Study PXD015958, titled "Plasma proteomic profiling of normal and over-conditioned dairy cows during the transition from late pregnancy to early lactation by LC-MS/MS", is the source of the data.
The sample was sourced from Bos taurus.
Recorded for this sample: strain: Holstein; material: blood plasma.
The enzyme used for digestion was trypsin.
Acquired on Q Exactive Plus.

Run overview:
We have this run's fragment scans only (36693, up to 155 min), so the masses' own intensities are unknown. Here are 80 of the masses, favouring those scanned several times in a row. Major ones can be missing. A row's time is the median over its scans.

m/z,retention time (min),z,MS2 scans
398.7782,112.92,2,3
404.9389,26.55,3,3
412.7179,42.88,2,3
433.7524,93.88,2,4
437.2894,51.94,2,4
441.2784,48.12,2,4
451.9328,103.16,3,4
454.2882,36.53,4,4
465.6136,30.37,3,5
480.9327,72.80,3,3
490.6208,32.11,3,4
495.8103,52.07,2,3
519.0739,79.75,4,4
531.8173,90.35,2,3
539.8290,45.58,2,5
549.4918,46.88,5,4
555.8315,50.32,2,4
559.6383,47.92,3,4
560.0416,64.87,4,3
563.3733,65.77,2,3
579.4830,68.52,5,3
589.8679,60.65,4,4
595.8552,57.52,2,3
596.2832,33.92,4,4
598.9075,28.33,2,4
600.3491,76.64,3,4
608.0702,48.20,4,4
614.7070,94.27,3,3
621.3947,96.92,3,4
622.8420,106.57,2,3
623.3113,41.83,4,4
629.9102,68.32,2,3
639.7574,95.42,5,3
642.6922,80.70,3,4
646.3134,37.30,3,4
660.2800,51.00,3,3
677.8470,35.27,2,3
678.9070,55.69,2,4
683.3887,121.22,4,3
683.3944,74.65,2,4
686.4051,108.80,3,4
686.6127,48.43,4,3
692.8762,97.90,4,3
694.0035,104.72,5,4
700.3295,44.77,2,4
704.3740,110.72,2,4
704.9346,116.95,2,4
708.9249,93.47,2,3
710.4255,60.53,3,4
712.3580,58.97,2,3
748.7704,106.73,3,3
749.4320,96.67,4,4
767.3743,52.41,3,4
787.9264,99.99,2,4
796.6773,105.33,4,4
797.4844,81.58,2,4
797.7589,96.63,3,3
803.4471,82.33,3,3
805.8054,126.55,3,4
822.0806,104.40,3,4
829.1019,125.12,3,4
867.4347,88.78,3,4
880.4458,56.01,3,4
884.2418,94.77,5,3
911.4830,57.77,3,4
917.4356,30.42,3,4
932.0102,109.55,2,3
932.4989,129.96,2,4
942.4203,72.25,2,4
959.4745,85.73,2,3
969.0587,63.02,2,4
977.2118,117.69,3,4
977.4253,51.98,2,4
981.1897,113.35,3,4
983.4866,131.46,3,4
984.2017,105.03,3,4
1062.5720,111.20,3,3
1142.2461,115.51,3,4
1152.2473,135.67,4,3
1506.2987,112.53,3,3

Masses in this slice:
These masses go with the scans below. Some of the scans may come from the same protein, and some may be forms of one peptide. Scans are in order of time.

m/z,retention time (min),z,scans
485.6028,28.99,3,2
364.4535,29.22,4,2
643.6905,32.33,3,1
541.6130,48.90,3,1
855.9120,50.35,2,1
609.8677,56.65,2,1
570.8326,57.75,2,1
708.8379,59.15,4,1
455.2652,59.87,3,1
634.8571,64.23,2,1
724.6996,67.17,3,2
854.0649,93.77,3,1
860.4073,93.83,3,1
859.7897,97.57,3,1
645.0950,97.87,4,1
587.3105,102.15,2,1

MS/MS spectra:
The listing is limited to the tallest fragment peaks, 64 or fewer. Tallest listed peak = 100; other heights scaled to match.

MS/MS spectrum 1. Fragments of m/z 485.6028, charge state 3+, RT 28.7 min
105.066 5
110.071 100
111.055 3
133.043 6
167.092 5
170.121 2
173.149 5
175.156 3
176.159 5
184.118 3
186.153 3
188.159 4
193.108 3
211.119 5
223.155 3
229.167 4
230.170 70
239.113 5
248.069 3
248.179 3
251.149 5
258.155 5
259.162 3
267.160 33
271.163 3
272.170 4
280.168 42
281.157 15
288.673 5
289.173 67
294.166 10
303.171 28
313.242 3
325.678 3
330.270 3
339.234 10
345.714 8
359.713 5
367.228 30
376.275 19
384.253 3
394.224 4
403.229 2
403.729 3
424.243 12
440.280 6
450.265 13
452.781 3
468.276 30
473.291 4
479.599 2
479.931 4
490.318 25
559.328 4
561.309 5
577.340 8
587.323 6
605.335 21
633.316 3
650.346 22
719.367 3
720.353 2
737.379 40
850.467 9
Best hit: (tmt)-HTHLSC(cam)NK(tmt)
Estimated confidence: almost certain
Fragment annotation:
105.066 5 ?
110.071 100 imm(H)
111.055 3 ?
133.043 6 imm(C(cam))
167.092 5 ?
170.121 2 ?
173.149 5 ?
175.156 3 ?
176.159 5 ?
184.118 3 b(1)^2
186.153 3 ?
188.159 4 ?
193.108 3 ?
211.119 5 internal TH-CO
223.155 3 internal HL-CO
229.167 4 ?
230.170 70 whole tag
239.113 5 internal TH
248.069 3 internal SC(cam)
248.179 3 ?
251.149 5 internal HL
258.155 5 ?
259.162 3 ?
267.160 33 ?
271.163 3 ?
272.170 4 ?
280.168 42 ?
281.157 15 ?
288.673 5 ?
289.173 67 ?
294.166 10 b(3)-H2O^2
303.171 28 b(3)^2
313.242 3 ?
325.678 3 y(3)^2
330.270 3 ?
339.234 10 a(1)
345.714 8 ?
359.713 5 b(4)^2
367.228 30 b(1)
376.275 19 y(1)
384.253 3 ?
394.224 4 b(5)-H2O^2
403.229 2 b(5)^2
403.729 3 ?
424.243 12 ?
440.280 6 a(2)
450.265 13 b(2)-H2O
452.781 3 ?
468.276 30 b(2)
473.291 4 y(2)-NH3
479.599 2 p-H2O^3
479.931 4 p-NH3^3
490.318 25 y(2)
559.328 4 ?
561.309 5 ?
577.340 8 a(3)
587.323 6 b(3)-H2O
605.335 21 b(3)
633.316 3 y(3)-NH3
650.346 22 y(3)
719.367 3 y(4)-H2O
720.353 2 y(4)-NH3
737.379 40 y(4)
850.467 9 y(5)

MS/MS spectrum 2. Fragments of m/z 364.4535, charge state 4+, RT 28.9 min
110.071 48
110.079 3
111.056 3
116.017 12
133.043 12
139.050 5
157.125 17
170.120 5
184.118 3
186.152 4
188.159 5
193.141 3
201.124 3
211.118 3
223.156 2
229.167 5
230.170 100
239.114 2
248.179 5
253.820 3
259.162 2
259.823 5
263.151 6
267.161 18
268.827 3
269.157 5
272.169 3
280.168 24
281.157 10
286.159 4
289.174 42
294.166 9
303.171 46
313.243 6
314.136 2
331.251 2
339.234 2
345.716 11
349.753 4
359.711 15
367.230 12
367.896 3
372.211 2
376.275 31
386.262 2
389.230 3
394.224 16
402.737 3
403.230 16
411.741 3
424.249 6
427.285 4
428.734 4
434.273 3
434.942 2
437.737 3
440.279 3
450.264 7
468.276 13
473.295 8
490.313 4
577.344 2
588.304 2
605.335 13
The same neutral mass as scan 1, at another charge and at about the same time. The peaks in common include that scan's b(1)^2, b(2), b(3), b(3)^2, b(4)^2, b(5)^2, y(1) and y(2).
Best hit: (tmt)-HTHLSC(cam)NK(tmt)
Estimated confidence: almost certain
Fragment annotation:
110.071 48 imm(H)
110.079 3 ?
111.056 3 ?
116.017 12 ?
133.043 12 imm(C(cam))
139.050 5 ?
157.125 17 ?
170.120 5 ?
184.118 3 b(1)^2
186.152 4 ?
188.159 5 ?
193.141 3 ?
201.124 3 internal LS
211.118 3 internal TH-CO
223.156 2 ?
229.167 5 ?
230.170 100 whole tag
239.114 2 internal TH
248.179 5 ?
253.820 3 ?
259.162 2 ?
259.823 5 ?
263.151 6 ?
267.161 18 ?
268.827 3 ?
269.157 5 b(5)^3
272.169 3 ?
280.168 24 ?
281.157 10 ?
286.159 4 ?
289.174 42 ?
294.166 9 b(3)-H2O^2
303.171 46 b(3)^2
313.243 6 ?
314.136 2 ?
331.251 2 ?
339.234 2 a(1)
345.716 11 ?
349.753 4 ?
359.711 15 b(4)^2
367.230 12 b(1)
367.896 3 ?
372.211 2 ?
376.275 31 y(1)
386.262 2 ?
389.230 3 ?
394.224 16 b(5)-H2O^2
402.737 3 ?
403.230 16 b(5)^2
411.741 3 ?
424.249 6 ?
427.285 4 ?
428.734 4 ?
434.273 3 ?
434.942 2 ?
437.737 3 ?
440.279 3 a(2)
450.264 7 b(2)-H2O
468.276 13 b(2)
473.295 8 y(2)-NH3
490.313 4 y(2)
577.344 2 a(3)
588.304 2 ?
605.335 13 b(3)

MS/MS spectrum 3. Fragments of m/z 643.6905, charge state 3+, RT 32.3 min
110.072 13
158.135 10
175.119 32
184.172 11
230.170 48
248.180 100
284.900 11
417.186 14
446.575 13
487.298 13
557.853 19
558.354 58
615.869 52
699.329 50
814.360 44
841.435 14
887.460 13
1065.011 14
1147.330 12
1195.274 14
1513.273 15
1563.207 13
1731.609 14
Best hit: no reliable match

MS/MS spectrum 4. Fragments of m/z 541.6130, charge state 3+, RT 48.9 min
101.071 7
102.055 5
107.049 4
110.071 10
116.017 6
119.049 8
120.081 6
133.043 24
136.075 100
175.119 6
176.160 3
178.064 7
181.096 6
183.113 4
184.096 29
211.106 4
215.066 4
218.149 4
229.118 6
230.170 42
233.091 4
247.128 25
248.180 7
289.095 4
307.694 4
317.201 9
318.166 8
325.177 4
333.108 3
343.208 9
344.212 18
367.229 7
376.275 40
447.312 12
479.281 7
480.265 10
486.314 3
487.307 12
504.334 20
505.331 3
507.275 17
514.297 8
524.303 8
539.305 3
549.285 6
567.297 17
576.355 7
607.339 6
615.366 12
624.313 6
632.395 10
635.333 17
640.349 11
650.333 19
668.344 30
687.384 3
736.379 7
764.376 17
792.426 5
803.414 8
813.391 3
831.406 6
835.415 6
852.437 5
Best hit: (tmt)-SYSTYC(cam)QQK(tmt)
Estimated confidence: almost certain
Fragment annotation:
101.071 7 imm(Q)
102.055 5 ?
107.049 4 ?
110.071 10 ?
116.017 6 ?
119.049 8 ?
120.081 6 ?
133.043 24 imm(C(cam))
136.075 100 imm(Y)
175.119 6 ?
176.160 3 ?
178.064 7 ?
181.096 6 ?
183.113 4 ?
184.096 29 ?
211.106 4 ?
215.066 4 ?
218.149 4 ?
229.118 6 ?
230.170 42 whole tag
233.091 4 ?
247.128 25 ?
248.180 7 ?
289.095 4 internal C(cam)Q
307.694 4 ?
317.201 9 b(1)
318.166 8 ?
325.177 4 ?
333.108 3 ?
343.208 9 ?
344.212 18 ?
367.229 7 ?
376.275 40 y(1)
447.312 12 ?
479.281 7 ?
480.265 10 b(2)
486.314 3 ?
487.307 12 y(2)-NH3
504.334 20 y(2)
505.331 3 ?
507.275 17 ?
514.297 8 ?
524.303 8 ?
539.305 3 a(3)
549.285 6 b(3)-H2O
567.297 17 b(3)
576.355 7 ?
607.339 6 ?
615.366 12 y(3)-NH3
624.313 6 ?
632.395 10 y(3)
635.333 17 ?
640.349 11 a(4)
650.333 19 b(4)-H2O
668.344 30 b(4)
687.384 3 ?
736.379 7 ?
764.376 17 ?
792.426 5 y(4)
803.414 8 a(5)
813.391 3 b(5)-H2O
831.406 6 b(5)
835.415 6 ?
852.437 5 ?

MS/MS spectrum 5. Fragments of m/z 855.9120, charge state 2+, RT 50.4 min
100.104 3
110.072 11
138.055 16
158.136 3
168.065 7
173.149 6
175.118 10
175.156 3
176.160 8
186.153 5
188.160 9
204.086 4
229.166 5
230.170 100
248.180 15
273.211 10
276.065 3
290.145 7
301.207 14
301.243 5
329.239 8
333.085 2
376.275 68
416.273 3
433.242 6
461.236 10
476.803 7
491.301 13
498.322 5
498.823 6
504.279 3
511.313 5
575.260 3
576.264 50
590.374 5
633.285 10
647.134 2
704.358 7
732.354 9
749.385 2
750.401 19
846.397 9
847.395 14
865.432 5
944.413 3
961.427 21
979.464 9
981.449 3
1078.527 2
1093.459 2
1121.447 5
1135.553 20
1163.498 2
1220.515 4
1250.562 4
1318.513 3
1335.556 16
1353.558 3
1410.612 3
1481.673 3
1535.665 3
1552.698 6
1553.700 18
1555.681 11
Best hit: (tmt)-AC(cam)DGVNDC(cam)VDK(tmt)
Estimated confidence: almost certain
Fragment annotation:
100.104 3 ?
110.072 11 ?
138.055 16 ?
158.136 3 ?
168.065 7 ?
173.149 6 ?
175.118 10 ?
175.156 3 ?
176.160 8 ?
186.153 5 ?
188.160 9 ?
204.086 4 ?
229.166 5 ?
230.170 100 whole tag
248.180 15 ?
273.211 10 a(1)
276.065 3 internal C(cam)D
290.145 7 ?
301.207 14 b(1)
301.243 5 ?
329.239 8 ?
333.085 2 internal C(cam)DG
376.275 68 y(1)
416.273 3 ?
433.242 6 a(2)
461.236 10 b(2)
476.803 7 ?
491.301 13 y(2)
498.322 5 ?
498.823 6 ?
504.279 3 ?
511.313 5 ?
575.260 3 ?
576.264 50 b(3)
590.374 5 y(3)
633.285 10 b(4)
647.134 2 ?
704.358 7 a(5)
732.354 9 b(5)
749.385 2 ?
750.401 19 y(4)
846.397 9 b(6)
847.395 14 p-NH3^2
865.432 5 y(5)
944.413 3 b(7)-NH3
961.427 21 b(7)
979.464 9 y(6)
981.449 3 ?
1078.527 2 y(7)
1093.459 2 a(8)
1121.447 5 b(8)
1135.553 20 y(8)
1163.498 2 ?
1220.515 4 b(9)
1250.562 4 ?
1318.513 3 b(10)-NH3
1335.556 16 b(10)
1353.558 3 ?
1410.612 3 y(10)
1481.673 3 ?
1535.665 3 ?
1552.698 6 ?
1553.700 18 ?
1555.681 11 ?

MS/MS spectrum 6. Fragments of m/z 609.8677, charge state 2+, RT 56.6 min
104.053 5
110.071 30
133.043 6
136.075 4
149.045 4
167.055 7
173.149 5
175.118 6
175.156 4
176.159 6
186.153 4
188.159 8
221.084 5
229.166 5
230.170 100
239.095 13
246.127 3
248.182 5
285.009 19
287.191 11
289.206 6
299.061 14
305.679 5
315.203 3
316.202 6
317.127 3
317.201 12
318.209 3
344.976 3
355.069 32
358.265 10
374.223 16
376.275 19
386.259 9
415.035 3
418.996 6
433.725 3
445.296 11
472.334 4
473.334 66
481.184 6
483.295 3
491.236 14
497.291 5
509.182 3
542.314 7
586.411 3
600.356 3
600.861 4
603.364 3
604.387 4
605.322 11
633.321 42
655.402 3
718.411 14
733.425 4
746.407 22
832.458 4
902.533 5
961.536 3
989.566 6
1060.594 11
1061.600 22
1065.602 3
Best hit: (tmt)-SGVC(cam)IPK(tmt)
Estimated confidence: almost certain
Fragment annotation:
104.053 5 ?
110.071 30 ?
133.043 6 imm(C(cam))
136.075 4 ?
149.045 4 ?
167.055 7 ?
173.149 5 ?
175.118 6 ?
175.156 4 ?
176.159 6 ?
186.153 4 ?
188.159 8 ?
221.084 5 ?
229.166 5 ?
230.170 100 whole tag
239.095 13 ?
246.127 3 ?
248.182 5 ?
285.009 19 ?
287.191 11 ?
289.206 6 a(1)
299.061 14 ?
305.679 5 ?
315.203 3 ?
316.202 6 ?
317.127 3 internal GVC(cam)
317.201 12 b(1)
318.209 3 ?
344.976 3 ?
355.069 32 ?
358.265 10 y(1)-H2O
374.223 16 b(2)
376.275 19 y(1)
386.259 9 ?
415.035 3 ?
418.996 6 ?
433.725 3 ?
445.296 11 a(3)
472.334 4 ?
473.334 66 y(2)
481.184 6 ?
483.295 3 ?
491.236 14 ?
497.291 5 ?
509.182 3 ?
542.314 7 ?
586.411 3 y(3)
600.356 3 ?
600.861 4 p-H2O^2
603.364 3 ?
604.387 4 ?
605.322 11 ?
633.321 42 b(4)
655.402 3 ?
718.411 14 a(5)
733.425 4 ?
746.407 22 b(5)
832.458 4 ?
902.533 5 y(6)
961.536 3 ?
989.566 6 ?
1060.594 11 ?
1061.600 22 ?
1065.602 3 ?

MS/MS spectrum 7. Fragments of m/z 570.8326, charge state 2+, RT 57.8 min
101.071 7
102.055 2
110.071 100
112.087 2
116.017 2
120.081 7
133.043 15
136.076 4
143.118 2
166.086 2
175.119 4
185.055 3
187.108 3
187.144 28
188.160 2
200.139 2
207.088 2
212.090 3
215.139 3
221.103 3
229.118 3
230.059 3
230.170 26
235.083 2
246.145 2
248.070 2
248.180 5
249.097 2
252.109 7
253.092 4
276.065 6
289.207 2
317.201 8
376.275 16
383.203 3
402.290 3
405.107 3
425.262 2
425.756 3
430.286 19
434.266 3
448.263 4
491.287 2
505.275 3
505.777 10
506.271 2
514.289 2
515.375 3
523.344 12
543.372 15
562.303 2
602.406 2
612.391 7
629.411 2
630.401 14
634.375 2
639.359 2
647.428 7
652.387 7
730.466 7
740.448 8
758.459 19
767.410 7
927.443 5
Best hit: (tmt)-SLISQHNI
Estimated confidence: almost certain
Fragment annotation:
101.071 7 imm(Q)
102.055 2 ?
110.071 100 imm(H)
112.087 2 ?
116.017 2 ?
120.081 7 ?
133.043 15 ?
136.076 4 ?
143.118 2 ?
166.086 2 ?
175.119 4 ?
185.055 3 ?
187.108 3 ?
187.144 28 ?
188.160 2 ?
200.139 2 ?
207.088 2 ?
212.090 3 ?
215.139 3 ?
221.103 3 ?
229.118 3 y(2)-NH3
230.059 3 ?
230.170 26 whole tag
235.083 2 ?
246.145 2 y(2)
248.070 2 ?
248.180 5 ?
249.097 2 ?
252.109 7 internal HN
253.092 4 ?
276.065 6 ?
289.207 2 a(1)
317.201 8 b(1)
376.275 16 ?
383.203 3 y(3)
402.290 3 a(2)
405.107 3 ?
425.262 2 ?
425.756 3 ?
430.286 19 b(2)
434.266 3 ?
448.263 4 b(6)^2
491.287 2 ?
505.275 3 ?
505.777 10 ?
506.271 2 ?
514.289 2 ?
515.375 3 a(3)
523.344 12 ?
543.372 15 b(3)
562.303 2 ?
602.406 2 a(4)
612.391 7 b(4)-H2O
629.411 2 ?
630.401 14 b(4)
634.375 2 ?
639.359 2 ?
647.428 7 ?
652.387 7 ?
730.466 7 a(5)
740.448 8 b(5)-H2O
758.459 19 b(5)
767.410 7 ?
927.443 5 ?

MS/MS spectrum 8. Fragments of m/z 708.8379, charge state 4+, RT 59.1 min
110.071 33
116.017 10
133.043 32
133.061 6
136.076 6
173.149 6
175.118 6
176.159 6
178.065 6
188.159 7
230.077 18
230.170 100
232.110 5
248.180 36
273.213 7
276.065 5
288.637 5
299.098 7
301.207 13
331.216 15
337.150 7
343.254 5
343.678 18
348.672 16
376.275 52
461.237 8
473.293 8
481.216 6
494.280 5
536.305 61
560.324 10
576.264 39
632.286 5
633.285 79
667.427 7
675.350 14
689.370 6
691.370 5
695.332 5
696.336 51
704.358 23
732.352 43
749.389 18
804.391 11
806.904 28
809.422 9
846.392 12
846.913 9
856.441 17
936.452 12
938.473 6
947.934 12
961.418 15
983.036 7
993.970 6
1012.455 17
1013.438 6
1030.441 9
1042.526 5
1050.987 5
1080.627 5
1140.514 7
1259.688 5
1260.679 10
Compared with scan 5, the neutral mass is about 1121.51 Da heavier. The peaks in common include that scan's b(1), b(2), b(3), b(4), b(5), b(6), b(7) and y(1).
Best hit: (tmt)-AC(cam)DGVNDC(cam)VDK(tmt)SDELC(cam)C(cam)K(tmt)
Estimated confidence: almost certain
Fragment annotation:
110.071 33 ?
116.017 10 ?
133.043 32 imm(C(cam))
133.061 6 ?
136.076 6 ?
173.149 6 ?
175.118 6 ?
176.159 6 ?
178.065 6 ?
188.159 7 ?
230.077 18 internal ND
230.170 100 whole tag
232.110 5 ?
248.180 36 ?
273.213 7 a(1)
276.065 5 internal C(cam)D
288.637 5 ?
299.098 7 ?
301.207 13 b(1)
331.216 15 ?
337.150 7 ?
343.254 5 ?
343.678 18 ?
348.672 16 y(3)^2
376.275 52 y(1)
461.237 8 b(2)
473.293 8 internal DK(tmt)
481.216 6 ?
494.280 5 ?
536.305 61 y(2)
560.324 10 internal DK(tmt)S
576.264 39 b(3)
632.286 5 ?
633.285 79 b(4)
667.427 7 ?
675.350 14 internal DK(tmt)SD
689.370 6 internal K(tmt)SDE
691.370 5 ?
695.332 5 ?
696.336 51 y(3)
704.358 23 a(5)
732.352 43 b(5)
749.389 18 y(8)^2
804.391 11 ?
806.904 28 y(9)^2
809.422 9 y(4)
846.392 12 b(6)
846.913 9 b(11)^2
856.441 17 y(10)^2
936.452 12 y(11)^2
938.473 6 y(5)
947.934 12 b(13)^2
961.418 15 b(7)
983.036 7 ?
993.970 6 y(12)^2
1012.455 17 b(14)^2
1013.438 6 ?
1030.441 9 ?
1042.526 5 ?
1050.987 5 y(13)^2
1080.627 5 ?
1140.514 7 y(7)
1259.688 5 ?
1260.679 10 ?

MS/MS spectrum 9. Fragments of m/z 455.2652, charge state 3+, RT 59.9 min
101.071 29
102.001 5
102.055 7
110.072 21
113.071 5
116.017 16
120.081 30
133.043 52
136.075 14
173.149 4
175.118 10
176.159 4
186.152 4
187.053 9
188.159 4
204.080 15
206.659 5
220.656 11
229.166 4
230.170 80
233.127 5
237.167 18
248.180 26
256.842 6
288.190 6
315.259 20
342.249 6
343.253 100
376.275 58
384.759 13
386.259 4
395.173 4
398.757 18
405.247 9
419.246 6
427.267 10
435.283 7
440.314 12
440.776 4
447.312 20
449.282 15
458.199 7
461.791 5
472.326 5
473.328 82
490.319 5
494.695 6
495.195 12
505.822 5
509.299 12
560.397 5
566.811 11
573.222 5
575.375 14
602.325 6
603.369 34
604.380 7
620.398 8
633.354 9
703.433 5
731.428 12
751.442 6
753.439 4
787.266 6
Best hit: (tmt)-LPYQC(cam)PK(tmt)
Estimated confidence: almost certain
Fragment annotation:
101.071 29 imm(Q)
102.001 5 ?
102.055 7 ?
110.072 21 ?
113.071 5 ?
116.017 16 ?
120.081 30 ?
133.043 52 imm(C(cam))
136.075 14 imm(Y)
173.149 4 ?
175.118 10 ?
176.159 4 ?
186.152 4 ?
187.053 9 ?
188.159 4 ?
204.080 15 ?
206.659 5 ?
220.656 11 ?
229.166 4 ?
230.170 80 whole tag
233.127 5 ?
237.167 18 y(2)^2
248.180 26 ?
256.842 6 ?
288.190 6 ?
315.259 20 a(1)
342.249 6 ?
343.253 100 b(1)
376.275 58 y(1)
384.759 13 ?
386.259 4 ?
395.173 4 ?
398.757 18 ?
405.247 9 ?
419.246 6 ?
427.267 10 ?
435.283 7 ?
440.314 12 ?
440.776 4 ?
447.312 20 ?
449.282 15 ?
458.199 7 ?
461.791 5 ?
472.326 5 ?
473.328 82 y(2)
490.319 5 ?
494.695 6 ?
495.195 12 ?
505.822 5 ?
509.299 12 ?
560.397 5 ?
566.811 11 ?
573.222 5 ?
575.375 14 a(3)
602.325 6 ?
603.369 34 b(3)
604.380 7 ?
620.398 8 ?
633.354 9 y(3)
703.433 5 a(4)
731.428 12 b(4)
751.442 6 ?
753.439 4 ?
787.266 6 ?

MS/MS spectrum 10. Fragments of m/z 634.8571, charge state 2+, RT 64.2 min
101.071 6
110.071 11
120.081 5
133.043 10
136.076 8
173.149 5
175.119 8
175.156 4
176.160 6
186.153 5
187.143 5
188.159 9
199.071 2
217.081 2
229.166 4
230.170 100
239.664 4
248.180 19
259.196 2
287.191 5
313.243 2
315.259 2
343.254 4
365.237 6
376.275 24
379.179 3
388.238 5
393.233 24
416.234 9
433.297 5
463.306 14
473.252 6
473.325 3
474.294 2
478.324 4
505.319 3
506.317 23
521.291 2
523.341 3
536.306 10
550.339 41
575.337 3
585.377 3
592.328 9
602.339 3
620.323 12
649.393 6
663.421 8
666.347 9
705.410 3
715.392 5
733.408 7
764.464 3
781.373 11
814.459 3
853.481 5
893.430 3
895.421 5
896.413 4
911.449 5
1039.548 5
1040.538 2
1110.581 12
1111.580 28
Best hit: (tmt)-GEGFLC(cam)K(tmt)
Estimated confidence: almost certain
Fragment annotation:
101.071 6 ?
110.071 11 ?
120.081 5 imm(F)
133.043 10 imm(C(cam))
136.076 8 ?
173.149 5 ?
175.119 8 ?
175.156 4 ?
176.160 6 ?
186.153 5 ?
187.143 5 ?
188.159 9 ?
199.071 2 ?
217.081 2 ?
229.166 4 ?
230.170 100 whole tag
239.664 4 ?
248.180 19 ?
259.196 2 a(1)
287.191 5 b(1)
313.243 2 ?
315.259 2 ?
343.254 4 ?
365.237 6 ?
376.275 24 y(1)
379.179 3 ?
388.238 5 a(2)
393.233 24 ?
416.234 9 b(2)
433.297 5 ?
463.306 14 ?
473.252 6 b(3)
473.325 3 ?
474.294 2 ?
478.324 4 ?
505.319 3 ?
506.317 23 ?
521.291 2 ?
523.341 3 ?
536.306 10 y(2)
550.339 41 ?
575.337 3 ?
585.377 3 ?
592.328 9 a(4)
602.339 3 ?
620.323 12 b(4)
649.393 6 y(3)
663.421 8 ?
666.347 9 ?
705.410 3 a(5)
715.392 5 b(5)-H2O
733.408 7 b(5)
764.464 3 ?
781.373 11 ?
814.459 3 ?
853.481 5 y(5)
893.430 3 b(6)
895.421 5 ?
896.413 4 ?
911.449 5 ?
1039.548 5 ?
1040.538 2 ?
1110.581 12 ?
1111.580 28 ?
Likely also present: (tmt)-YIC(cam)DNQDTISSK(tmt), charge 3, m/z 634.66; its peaks: y(2) 463.306, b(2) 506.317, y(3) 550.339, y(4) 663.421, b(3) 666.347, b(4) 781.373, b(5) 895.421

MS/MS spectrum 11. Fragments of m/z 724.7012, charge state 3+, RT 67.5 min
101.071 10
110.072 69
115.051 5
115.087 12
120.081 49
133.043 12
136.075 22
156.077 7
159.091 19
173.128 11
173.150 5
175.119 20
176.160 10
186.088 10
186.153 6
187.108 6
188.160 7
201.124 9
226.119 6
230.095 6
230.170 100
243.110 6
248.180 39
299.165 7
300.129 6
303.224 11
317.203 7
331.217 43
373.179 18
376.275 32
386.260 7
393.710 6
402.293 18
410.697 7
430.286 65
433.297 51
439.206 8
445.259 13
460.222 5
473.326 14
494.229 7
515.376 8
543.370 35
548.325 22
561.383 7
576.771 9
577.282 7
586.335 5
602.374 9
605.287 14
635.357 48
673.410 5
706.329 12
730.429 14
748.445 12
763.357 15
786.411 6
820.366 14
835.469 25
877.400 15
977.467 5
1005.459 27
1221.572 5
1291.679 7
Best hit: (tmt)-SGAC(cam)TGGGQFSVSLSNGK(tmt)
Estimated confidence: highly likely
Fragment annotation:
101.071 10 imm(Q)
110.072 69 ?
115.051 5 ?
115.087 12 ?
120.081 49 imm(F)
133.043 12 imm(C(cam))
136.075 22 ?
156.077 7 ?
159.091 19 ?
173.128 11 ?
173.150 5 ?
175.119 20 ?
176.160 10 ?
186.088 10 ?
186.153 6 ?
187.108 6 ?
188.160 7 ?
201.124 9 ?
226.119 6 ?
230.095 6 ?
230.170 100 whole tag
243.110 6 internal GGQ
248.180 39 ?
299.165 7 ?
300.129 6 internal GGGQ
303.224 11 ?
317.203 7 b(1)
331.217 43 ?
373.179 18 ?
376.275 32 y(1)
386.260 7 ?
393.710 6 ?
402.293 18 ?
410.697 7 ?
430.286 65 ?
433.297 51 y(2)
439.206 8 ?
445.259 13 b(3)
460.222 5 ?
473.326 14 ?
494.229 7 ?
515.376 8 ?
543.370 35 ?
548.325 22 ?
561.383 7 ?
576.771 9 ?
577.282 7 ?
586.335 5 ?
602.374 9 ?
605.287 14 b(4)
635.357 48 ?
673.410 5 ?
706.329 12 b(5)
730.429 14 y(5)-NH3
748.445 12 ?
763.357 15 b(6)
786.411 6 ?
820.366 14 ?
835.469 25 ?
877.400 15 b(8)
977.467 5 a(9)
1005.459 27 b(9)
1221.572 5 ?
1291.679 7 ?

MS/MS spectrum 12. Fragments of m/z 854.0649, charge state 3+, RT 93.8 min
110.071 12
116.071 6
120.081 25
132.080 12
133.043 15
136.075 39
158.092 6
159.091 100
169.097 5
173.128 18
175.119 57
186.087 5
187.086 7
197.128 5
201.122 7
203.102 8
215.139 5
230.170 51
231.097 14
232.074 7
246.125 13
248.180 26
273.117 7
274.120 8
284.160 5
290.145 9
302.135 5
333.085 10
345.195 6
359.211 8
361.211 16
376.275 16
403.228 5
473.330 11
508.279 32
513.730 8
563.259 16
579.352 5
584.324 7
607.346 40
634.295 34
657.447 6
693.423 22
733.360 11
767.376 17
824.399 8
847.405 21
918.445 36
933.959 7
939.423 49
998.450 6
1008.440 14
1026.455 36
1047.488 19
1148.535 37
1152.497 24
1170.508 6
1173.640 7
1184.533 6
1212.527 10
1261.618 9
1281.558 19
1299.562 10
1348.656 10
Best hit: (tmt)-MFVC(cam)GDSWSITEANVAC(cam)IDR
Estimated confidence: almost certain
Fragment annotation:
110.071 12 ?
116.071 6 ?
120.081 25 imm(F)
132.080 12 ?
133.043 15 imm(C(cam))
136.075 39 ?
158.092 6 y(1)-NH3
159.091 100 imm(W)
169.097 5 ?
173.128 18 internal SI-CO
175.119 57 y(1)
186.087 5 internal AN
187.086 7 ?
197.128 5 internal IT-H2O
201.122 7 internal SI
203.102 8 internal TE-CO
215.139 5 internal IT
230.170 51 whole tag
231.097 14 internal TE
232.074 7 internal AC(cam)
246.125 13 internal SW-CO
248.180 26 ?
273.117 7 y(2)-NH3
274.120 8 internal SW
284.160 5 ?
290.145 9 y(2)
302.135 5 internal TEA
333.085 10 internal C(cam)GD
345.195 6 ?
359.211 8 ?
361.211 16 b(1)
376.275 16 ?
403.228 5 y(3)
473.330 11 ?
508.279 32 b(2)
513.730 8 ?
563.259 16 y(4)
579.352 5 a(3)
584.324 7 ?
607.346 40 b(3)
634.295 34 y(5)
657.447 6 ?
693.423 22 ?
733.360 11 y(6)
767.376 17 b(4)
824.399 8 b(5)
847.405 21 y(7)
918.445 36 y(8)
933.959 7 ?
939.423 49 b(6)
998.450 6 ?
1008.440 14 b(7)-H2O
1026.455 36 b(7)
1047.488 19 y(9)
1148.535 37 y(10)
1152.497 24 ?
1170.508 6 ?
1173.640 7 ?
1184.533 6 a(8)
1212.527 10 b(8)
1261.618 9 y(11)
1281.558 19 b(9)-H2O
1299.562 10 b(9)
1348.656 10 y(12)

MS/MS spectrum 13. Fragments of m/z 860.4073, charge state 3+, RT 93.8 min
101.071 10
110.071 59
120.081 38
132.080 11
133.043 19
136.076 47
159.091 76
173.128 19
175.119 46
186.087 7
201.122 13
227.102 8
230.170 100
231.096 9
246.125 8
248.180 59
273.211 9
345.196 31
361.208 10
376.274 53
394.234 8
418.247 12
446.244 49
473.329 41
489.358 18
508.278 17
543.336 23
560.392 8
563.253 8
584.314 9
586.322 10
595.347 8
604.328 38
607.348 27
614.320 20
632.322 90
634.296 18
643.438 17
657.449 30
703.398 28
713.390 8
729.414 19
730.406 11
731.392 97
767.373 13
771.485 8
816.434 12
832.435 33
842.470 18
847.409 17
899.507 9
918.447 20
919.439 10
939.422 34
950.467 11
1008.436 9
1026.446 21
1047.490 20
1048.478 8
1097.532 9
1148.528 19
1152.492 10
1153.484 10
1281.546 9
Best hit: (tmt)-MFVC(cam)GDSW(ox)SITEANVAC(cam)IDR at M+3
Estimated confidence: more likely than not
Fragment annotation:
101.071 10 ?
110.071 59 ?
120.081 38 imm(F)
132.080 11 ?
133.043 19 imm(C(cam))
136.076 47 ?
159.091 76 imm(W)
173.128 19 ?
175.119 46 y(1)
186.087 7 ?
201.122 13 ?
227.102 8 ?
230.170 100 whole tag
231.096 9 ?
246.125 8 ?
248.180 59 ?
273.211 9 ?
345.196 31 ?
361.208 10 b(1)
376.274 53 ?
394.234 8 ?
418.247 12 ?
446.244 49 ?
473.329 41 ?
489.358 18 ?
508.278 17 b(2)
543.336 23 ?
560.392 8 ?
563.253 8 y(4)
584.314 9 ?
586.322 10 ?
595.347 8 ?
604.328 38 ?
607.348 27 b(3)
614.320 20 ?
632.322 90 ?
634.296 18 y(5)
643.438 17 ?
657.449 30 ?
703.398 28 ?
713.390 8 ?
729.414 19 ?
730.406 11 ?
731.392 97 ?
767.373 13 b(4)
771.485 8 ?
816.434 12 ?
832.435 33 ?
842.470 18 ?
847.409 17 y(7)
899.507 9 ?
918.447 20 y(8)
919.439 10 ?
939.422 34 b(6)
950.467 11 ?
1008.436 9 b(7)-H2O
1026.446 21 b(7)
1047.490 20 y(9)
1048.478 8 ?
1097.532 9 ?
1148.528 19 y(10)
1152.492 10 ?
1153.484 10 ?
1281.546 9 ?

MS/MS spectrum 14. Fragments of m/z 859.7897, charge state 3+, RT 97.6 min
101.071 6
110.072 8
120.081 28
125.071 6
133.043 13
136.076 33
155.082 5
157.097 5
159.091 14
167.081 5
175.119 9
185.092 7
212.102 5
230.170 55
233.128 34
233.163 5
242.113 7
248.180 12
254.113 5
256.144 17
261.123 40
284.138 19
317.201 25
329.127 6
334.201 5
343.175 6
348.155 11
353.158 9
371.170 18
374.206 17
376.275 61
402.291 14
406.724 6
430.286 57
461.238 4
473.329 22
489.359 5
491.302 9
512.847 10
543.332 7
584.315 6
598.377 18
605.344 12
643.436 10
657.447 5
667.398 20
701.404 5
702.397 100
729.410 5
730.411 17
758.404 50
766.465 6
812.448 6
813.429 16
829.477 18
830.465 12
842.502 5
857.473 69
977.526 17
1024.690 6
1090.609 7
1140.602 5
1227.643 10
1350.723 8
Best hit: (tmt)-SIPAC(cam)VPWSPYLFQPNDK(tmt)
Estimated confidence: almost certain
Fragment annotation:
101.071 6 imm(Q)
110.072 8 ?
120.081 28 imm(F)
125.071 6 ?
133.043 13 imm(C(cam))
136.076 33 imm(Y)
155.082 5 ?
157.097 5 internal SP-CO
159.091 14 imm(W)
167.081 5 internal SP-H2O
175.119 9 ?
185.092 7 internal SP
212.102 5 internal PN
230.170 55 whole tag
233.128 34 internal PY-CO
233.163 5 ?
242.113 7 ?
248.180 12 ?
254.113 5 ?
256.144 17 internal PW-CO
261.123 40 internal PY
284.138 19 internal PW
317.201 25 b(1)
329.127 6 internal PAC(cam)
334.201 5 ?
343.175 6 ?
348.155 11 internal SPY
353.158 9 internal PWS-H2O
371.170 18 internal PWS
374.206 17 internal PYL
376.275 61 y(1)
402.291 14 a(2)
406.724 6 y(5)-H2O^2
430.286 57 b(2)
461.238 4 internal SPYL
473.329 22 ?
489.359 5 ?
491.302 9 y(2)
512.847 10 ?
543.332 7 ?
584.315 6 ?
598.377 18 b(4)
605.344 12 y(3)
643.436 10 ?
657.447 5 ?
667.398 20 ?
701.404 5 ?
702.397 100 y(4)
729.410 5 ?
730.411 17 a(5)
758.404 50 b(5)
766.465 6 ?
812.448 6 y(5)-H2O
813.429 16 y(5)-NH3
829.477 18 a(6)
830.465 12 ?
842.502 5 ?
857.473 69 b(6)
977.526 17 y(6)
1024.690 6 ?
1090.609 7 y(7)
1140.602 5 b(8)
1227.643 10 b(9)
1350.723 8 y(9)

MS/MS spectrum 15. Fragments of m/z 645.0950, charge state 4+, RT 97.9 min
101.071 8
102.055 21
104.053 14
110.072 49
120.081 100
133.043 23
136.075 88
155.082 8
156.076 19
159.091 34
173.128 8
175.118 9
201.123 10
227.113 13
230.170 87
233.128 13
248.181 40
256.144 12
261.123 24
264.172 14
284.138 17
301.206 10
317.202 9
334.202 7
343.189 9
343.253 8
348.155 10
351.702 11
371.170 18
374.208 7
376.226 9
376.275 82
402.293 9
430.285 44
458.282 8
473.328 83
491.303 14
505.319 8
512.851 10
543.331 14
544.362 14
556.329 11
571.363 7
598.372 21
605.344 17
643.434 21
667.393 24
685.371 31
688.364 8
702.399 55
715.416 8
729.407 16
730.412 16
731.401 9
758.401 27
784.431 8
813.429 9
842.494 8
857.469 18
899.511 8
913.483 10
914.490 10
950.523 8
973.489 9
The same neutral mass as scan 14, at another charge and at about the same time. Shared peaks include that scan's b(2), b(4), b(5), b(6), y(1), y(2), y(3) and y(4).
Best hit: (tmt)-SIPAC(cam)VPWSPYLFQPNDK(tmt)
Estimated confidence: almost certain
Fragment annotation:
101.071 8 imm(Q)
102.055 21 ?
104.053 14 ?
110.072 49 ?
120.081 100 imm(F)
133.043 23 imm(C(cam))
136.075 88 imm(Y)
155.082 8 ?
156.076 19 ?
159.091 34 imm(W)
173.128 8 ?
175.118 9 ?
201.123 10 ?
227.113 13 ?
230.170 87 whole tag
233.128 13 internal PY-CO
248.181 40 ?
256.144 12 internal PW-CO
261.123 24 internal PY
264.172 14 ?
284.138 17 internal PW
301.206 10 ?
317.202 9 b(1)
334.202 7 ?
343.189 9 y(4)-NH3^2
343.253 8 ?
348.155 10 internal SPY
351.702 11 y(4)^2
371.170 18 internal PWS
374.208 7 internal PYL
376.226 9 ?
376.275 82 y(1)
402.293 9 a(2)
430.285 44 b(2)
458.282 8 ?
473.328 83 ?
491.303 14 y(2)
505.319 8 ?
512.851 10 ?
543.331 14 ?
544.362 14 ?
556.329 11 ?
571.363 7 ?
598.372 21 b(4)
605.344 17 y(3)
643.434 21 ?
667.393 24 ?
685.371 31 y(4)-NH3
688.364 8 ?
702.399 55 y(4)
715.416 8 ?
729.407 16 ?
730.412 16 a(5)
731.401 9 ?
758.401 27 b(5)
784.431 8 ?
813.429 9 y(5)-NH3
842.494 8 ?
857.469 18 b(6)
899.511 8 ?
913.483 10 ?
914.490 10 ?
950.523 8 ?
973.489 9 ?

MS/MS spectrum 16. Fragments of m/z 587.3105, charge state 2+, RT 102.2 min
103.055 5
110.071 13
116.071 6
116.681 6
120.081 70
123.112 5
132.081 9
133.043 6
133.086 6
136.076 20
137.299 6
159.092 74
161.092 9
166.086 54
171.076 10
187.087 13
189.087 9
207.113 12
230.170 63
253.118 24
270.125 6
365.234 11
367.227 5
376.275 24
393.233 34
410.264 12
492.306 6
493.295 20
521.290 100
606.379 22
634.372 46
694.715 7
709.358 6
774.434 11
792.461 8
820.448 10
Best hit: (tmt)-YQIWTSF
Estimated confidence: almost certain
Fragment annotation:
103.055 5 ?
110.071 13 ?
116.071 6 ?
116.681 6 ?
120.081 70 imm(F)
123.112 5 ?
132.081 9 ?
133.043 6 ?
133.086 6 ?
136.076 20 imm(Y)
137.299 6 ?
159.092 74 imm(W)
161.092 9 internal TS-CO
166.086 54 y(1)
171.076 10 internal TS-H2O
187.087 13 ?
189.087 9 internal TS
207.113 12 ?
230.170 63 whole tag
253.118 24 y(2)
270.125 6 ?
365.234 11 a(1)
367.227 5 ?
376.275 24 ?
393.233 34 b(1)
410.264 12 ?
492.306 6 ?
493.295 20 a(2)
521.290 100 b(2)
606.379 22 a(3)
634.372 46 b(3)
694.715 7 ?
709.358 6 ?
774.434 11 ?
792.461 8 a(4)
820.448 10 b(4)

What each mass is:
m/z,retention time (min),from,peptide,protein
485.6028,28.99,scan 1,(tmt)-HTHLSC(cam)NK(tmt),CFI
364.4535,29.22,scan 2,(tmt)-HTHLSC(cam)NK(tmt),CFI
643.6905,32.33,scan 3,no label,-
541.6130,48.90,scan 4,(tmt)-SYSTYC(cam)QQK(tmt),CFI
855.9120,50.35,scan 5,(tmt)-AC(cam)DGVNDC(cam)VDK(tmt),CFI
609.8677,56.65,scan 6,(tmt)-SGVC(cam)IPK(tmt),CFI
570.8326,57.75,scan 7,(tmt)-SLISQHNI,CFI
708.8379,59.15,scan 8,(tmt)-AC(cam)DGVNDC(cam)VDK(tmt)SDELC(cam)C(cam)K(tmt),CFI
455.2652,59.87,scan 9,(tmt)-LPYQC(cam)PK(tmt),CFI
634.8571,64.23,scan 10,(tmt)-GEGFLC(cam)K(tmt),CFI
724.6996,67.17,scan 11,(tmt)-SGAC(cam)TGGGQFSVSLSNGK(tmt),CFI
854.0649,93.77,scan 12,(tmt)-MFVC(cam)GDSWSITEANVAC(cam)IDR,CFI
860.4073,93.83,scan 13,(tmt)-MFVC(cam)GDSW(ox)SITEANVAC(cam)IDR at M+3 (uncertain),"CFI, if the peptide is right"
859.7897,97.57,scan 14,(tmt)-SIPAC(cam)VPWSPYLFQPNDK(tmt),CFI
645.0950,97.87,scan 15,(tmt)-SIPAC(cam)VPWSPYLFQPNDK(tmt),CFI
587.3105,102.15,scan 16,(tmt)-YQIWTSF,CFI

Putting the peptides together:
- Scans 1, 2, 4, 5, 6, 7, 8, 9, 10, 11, 12, 14, 15 and 16: 12 peptides of Complement factor I (CFI, A0A3Q1MIF4). These scans cover residues 77-84, 102-108, 120-128, 142-159, 177-196, 275-292, 296-309, 426-432, 484-501 and 611-618 of its 618 residues. Scan 13 may belong here too.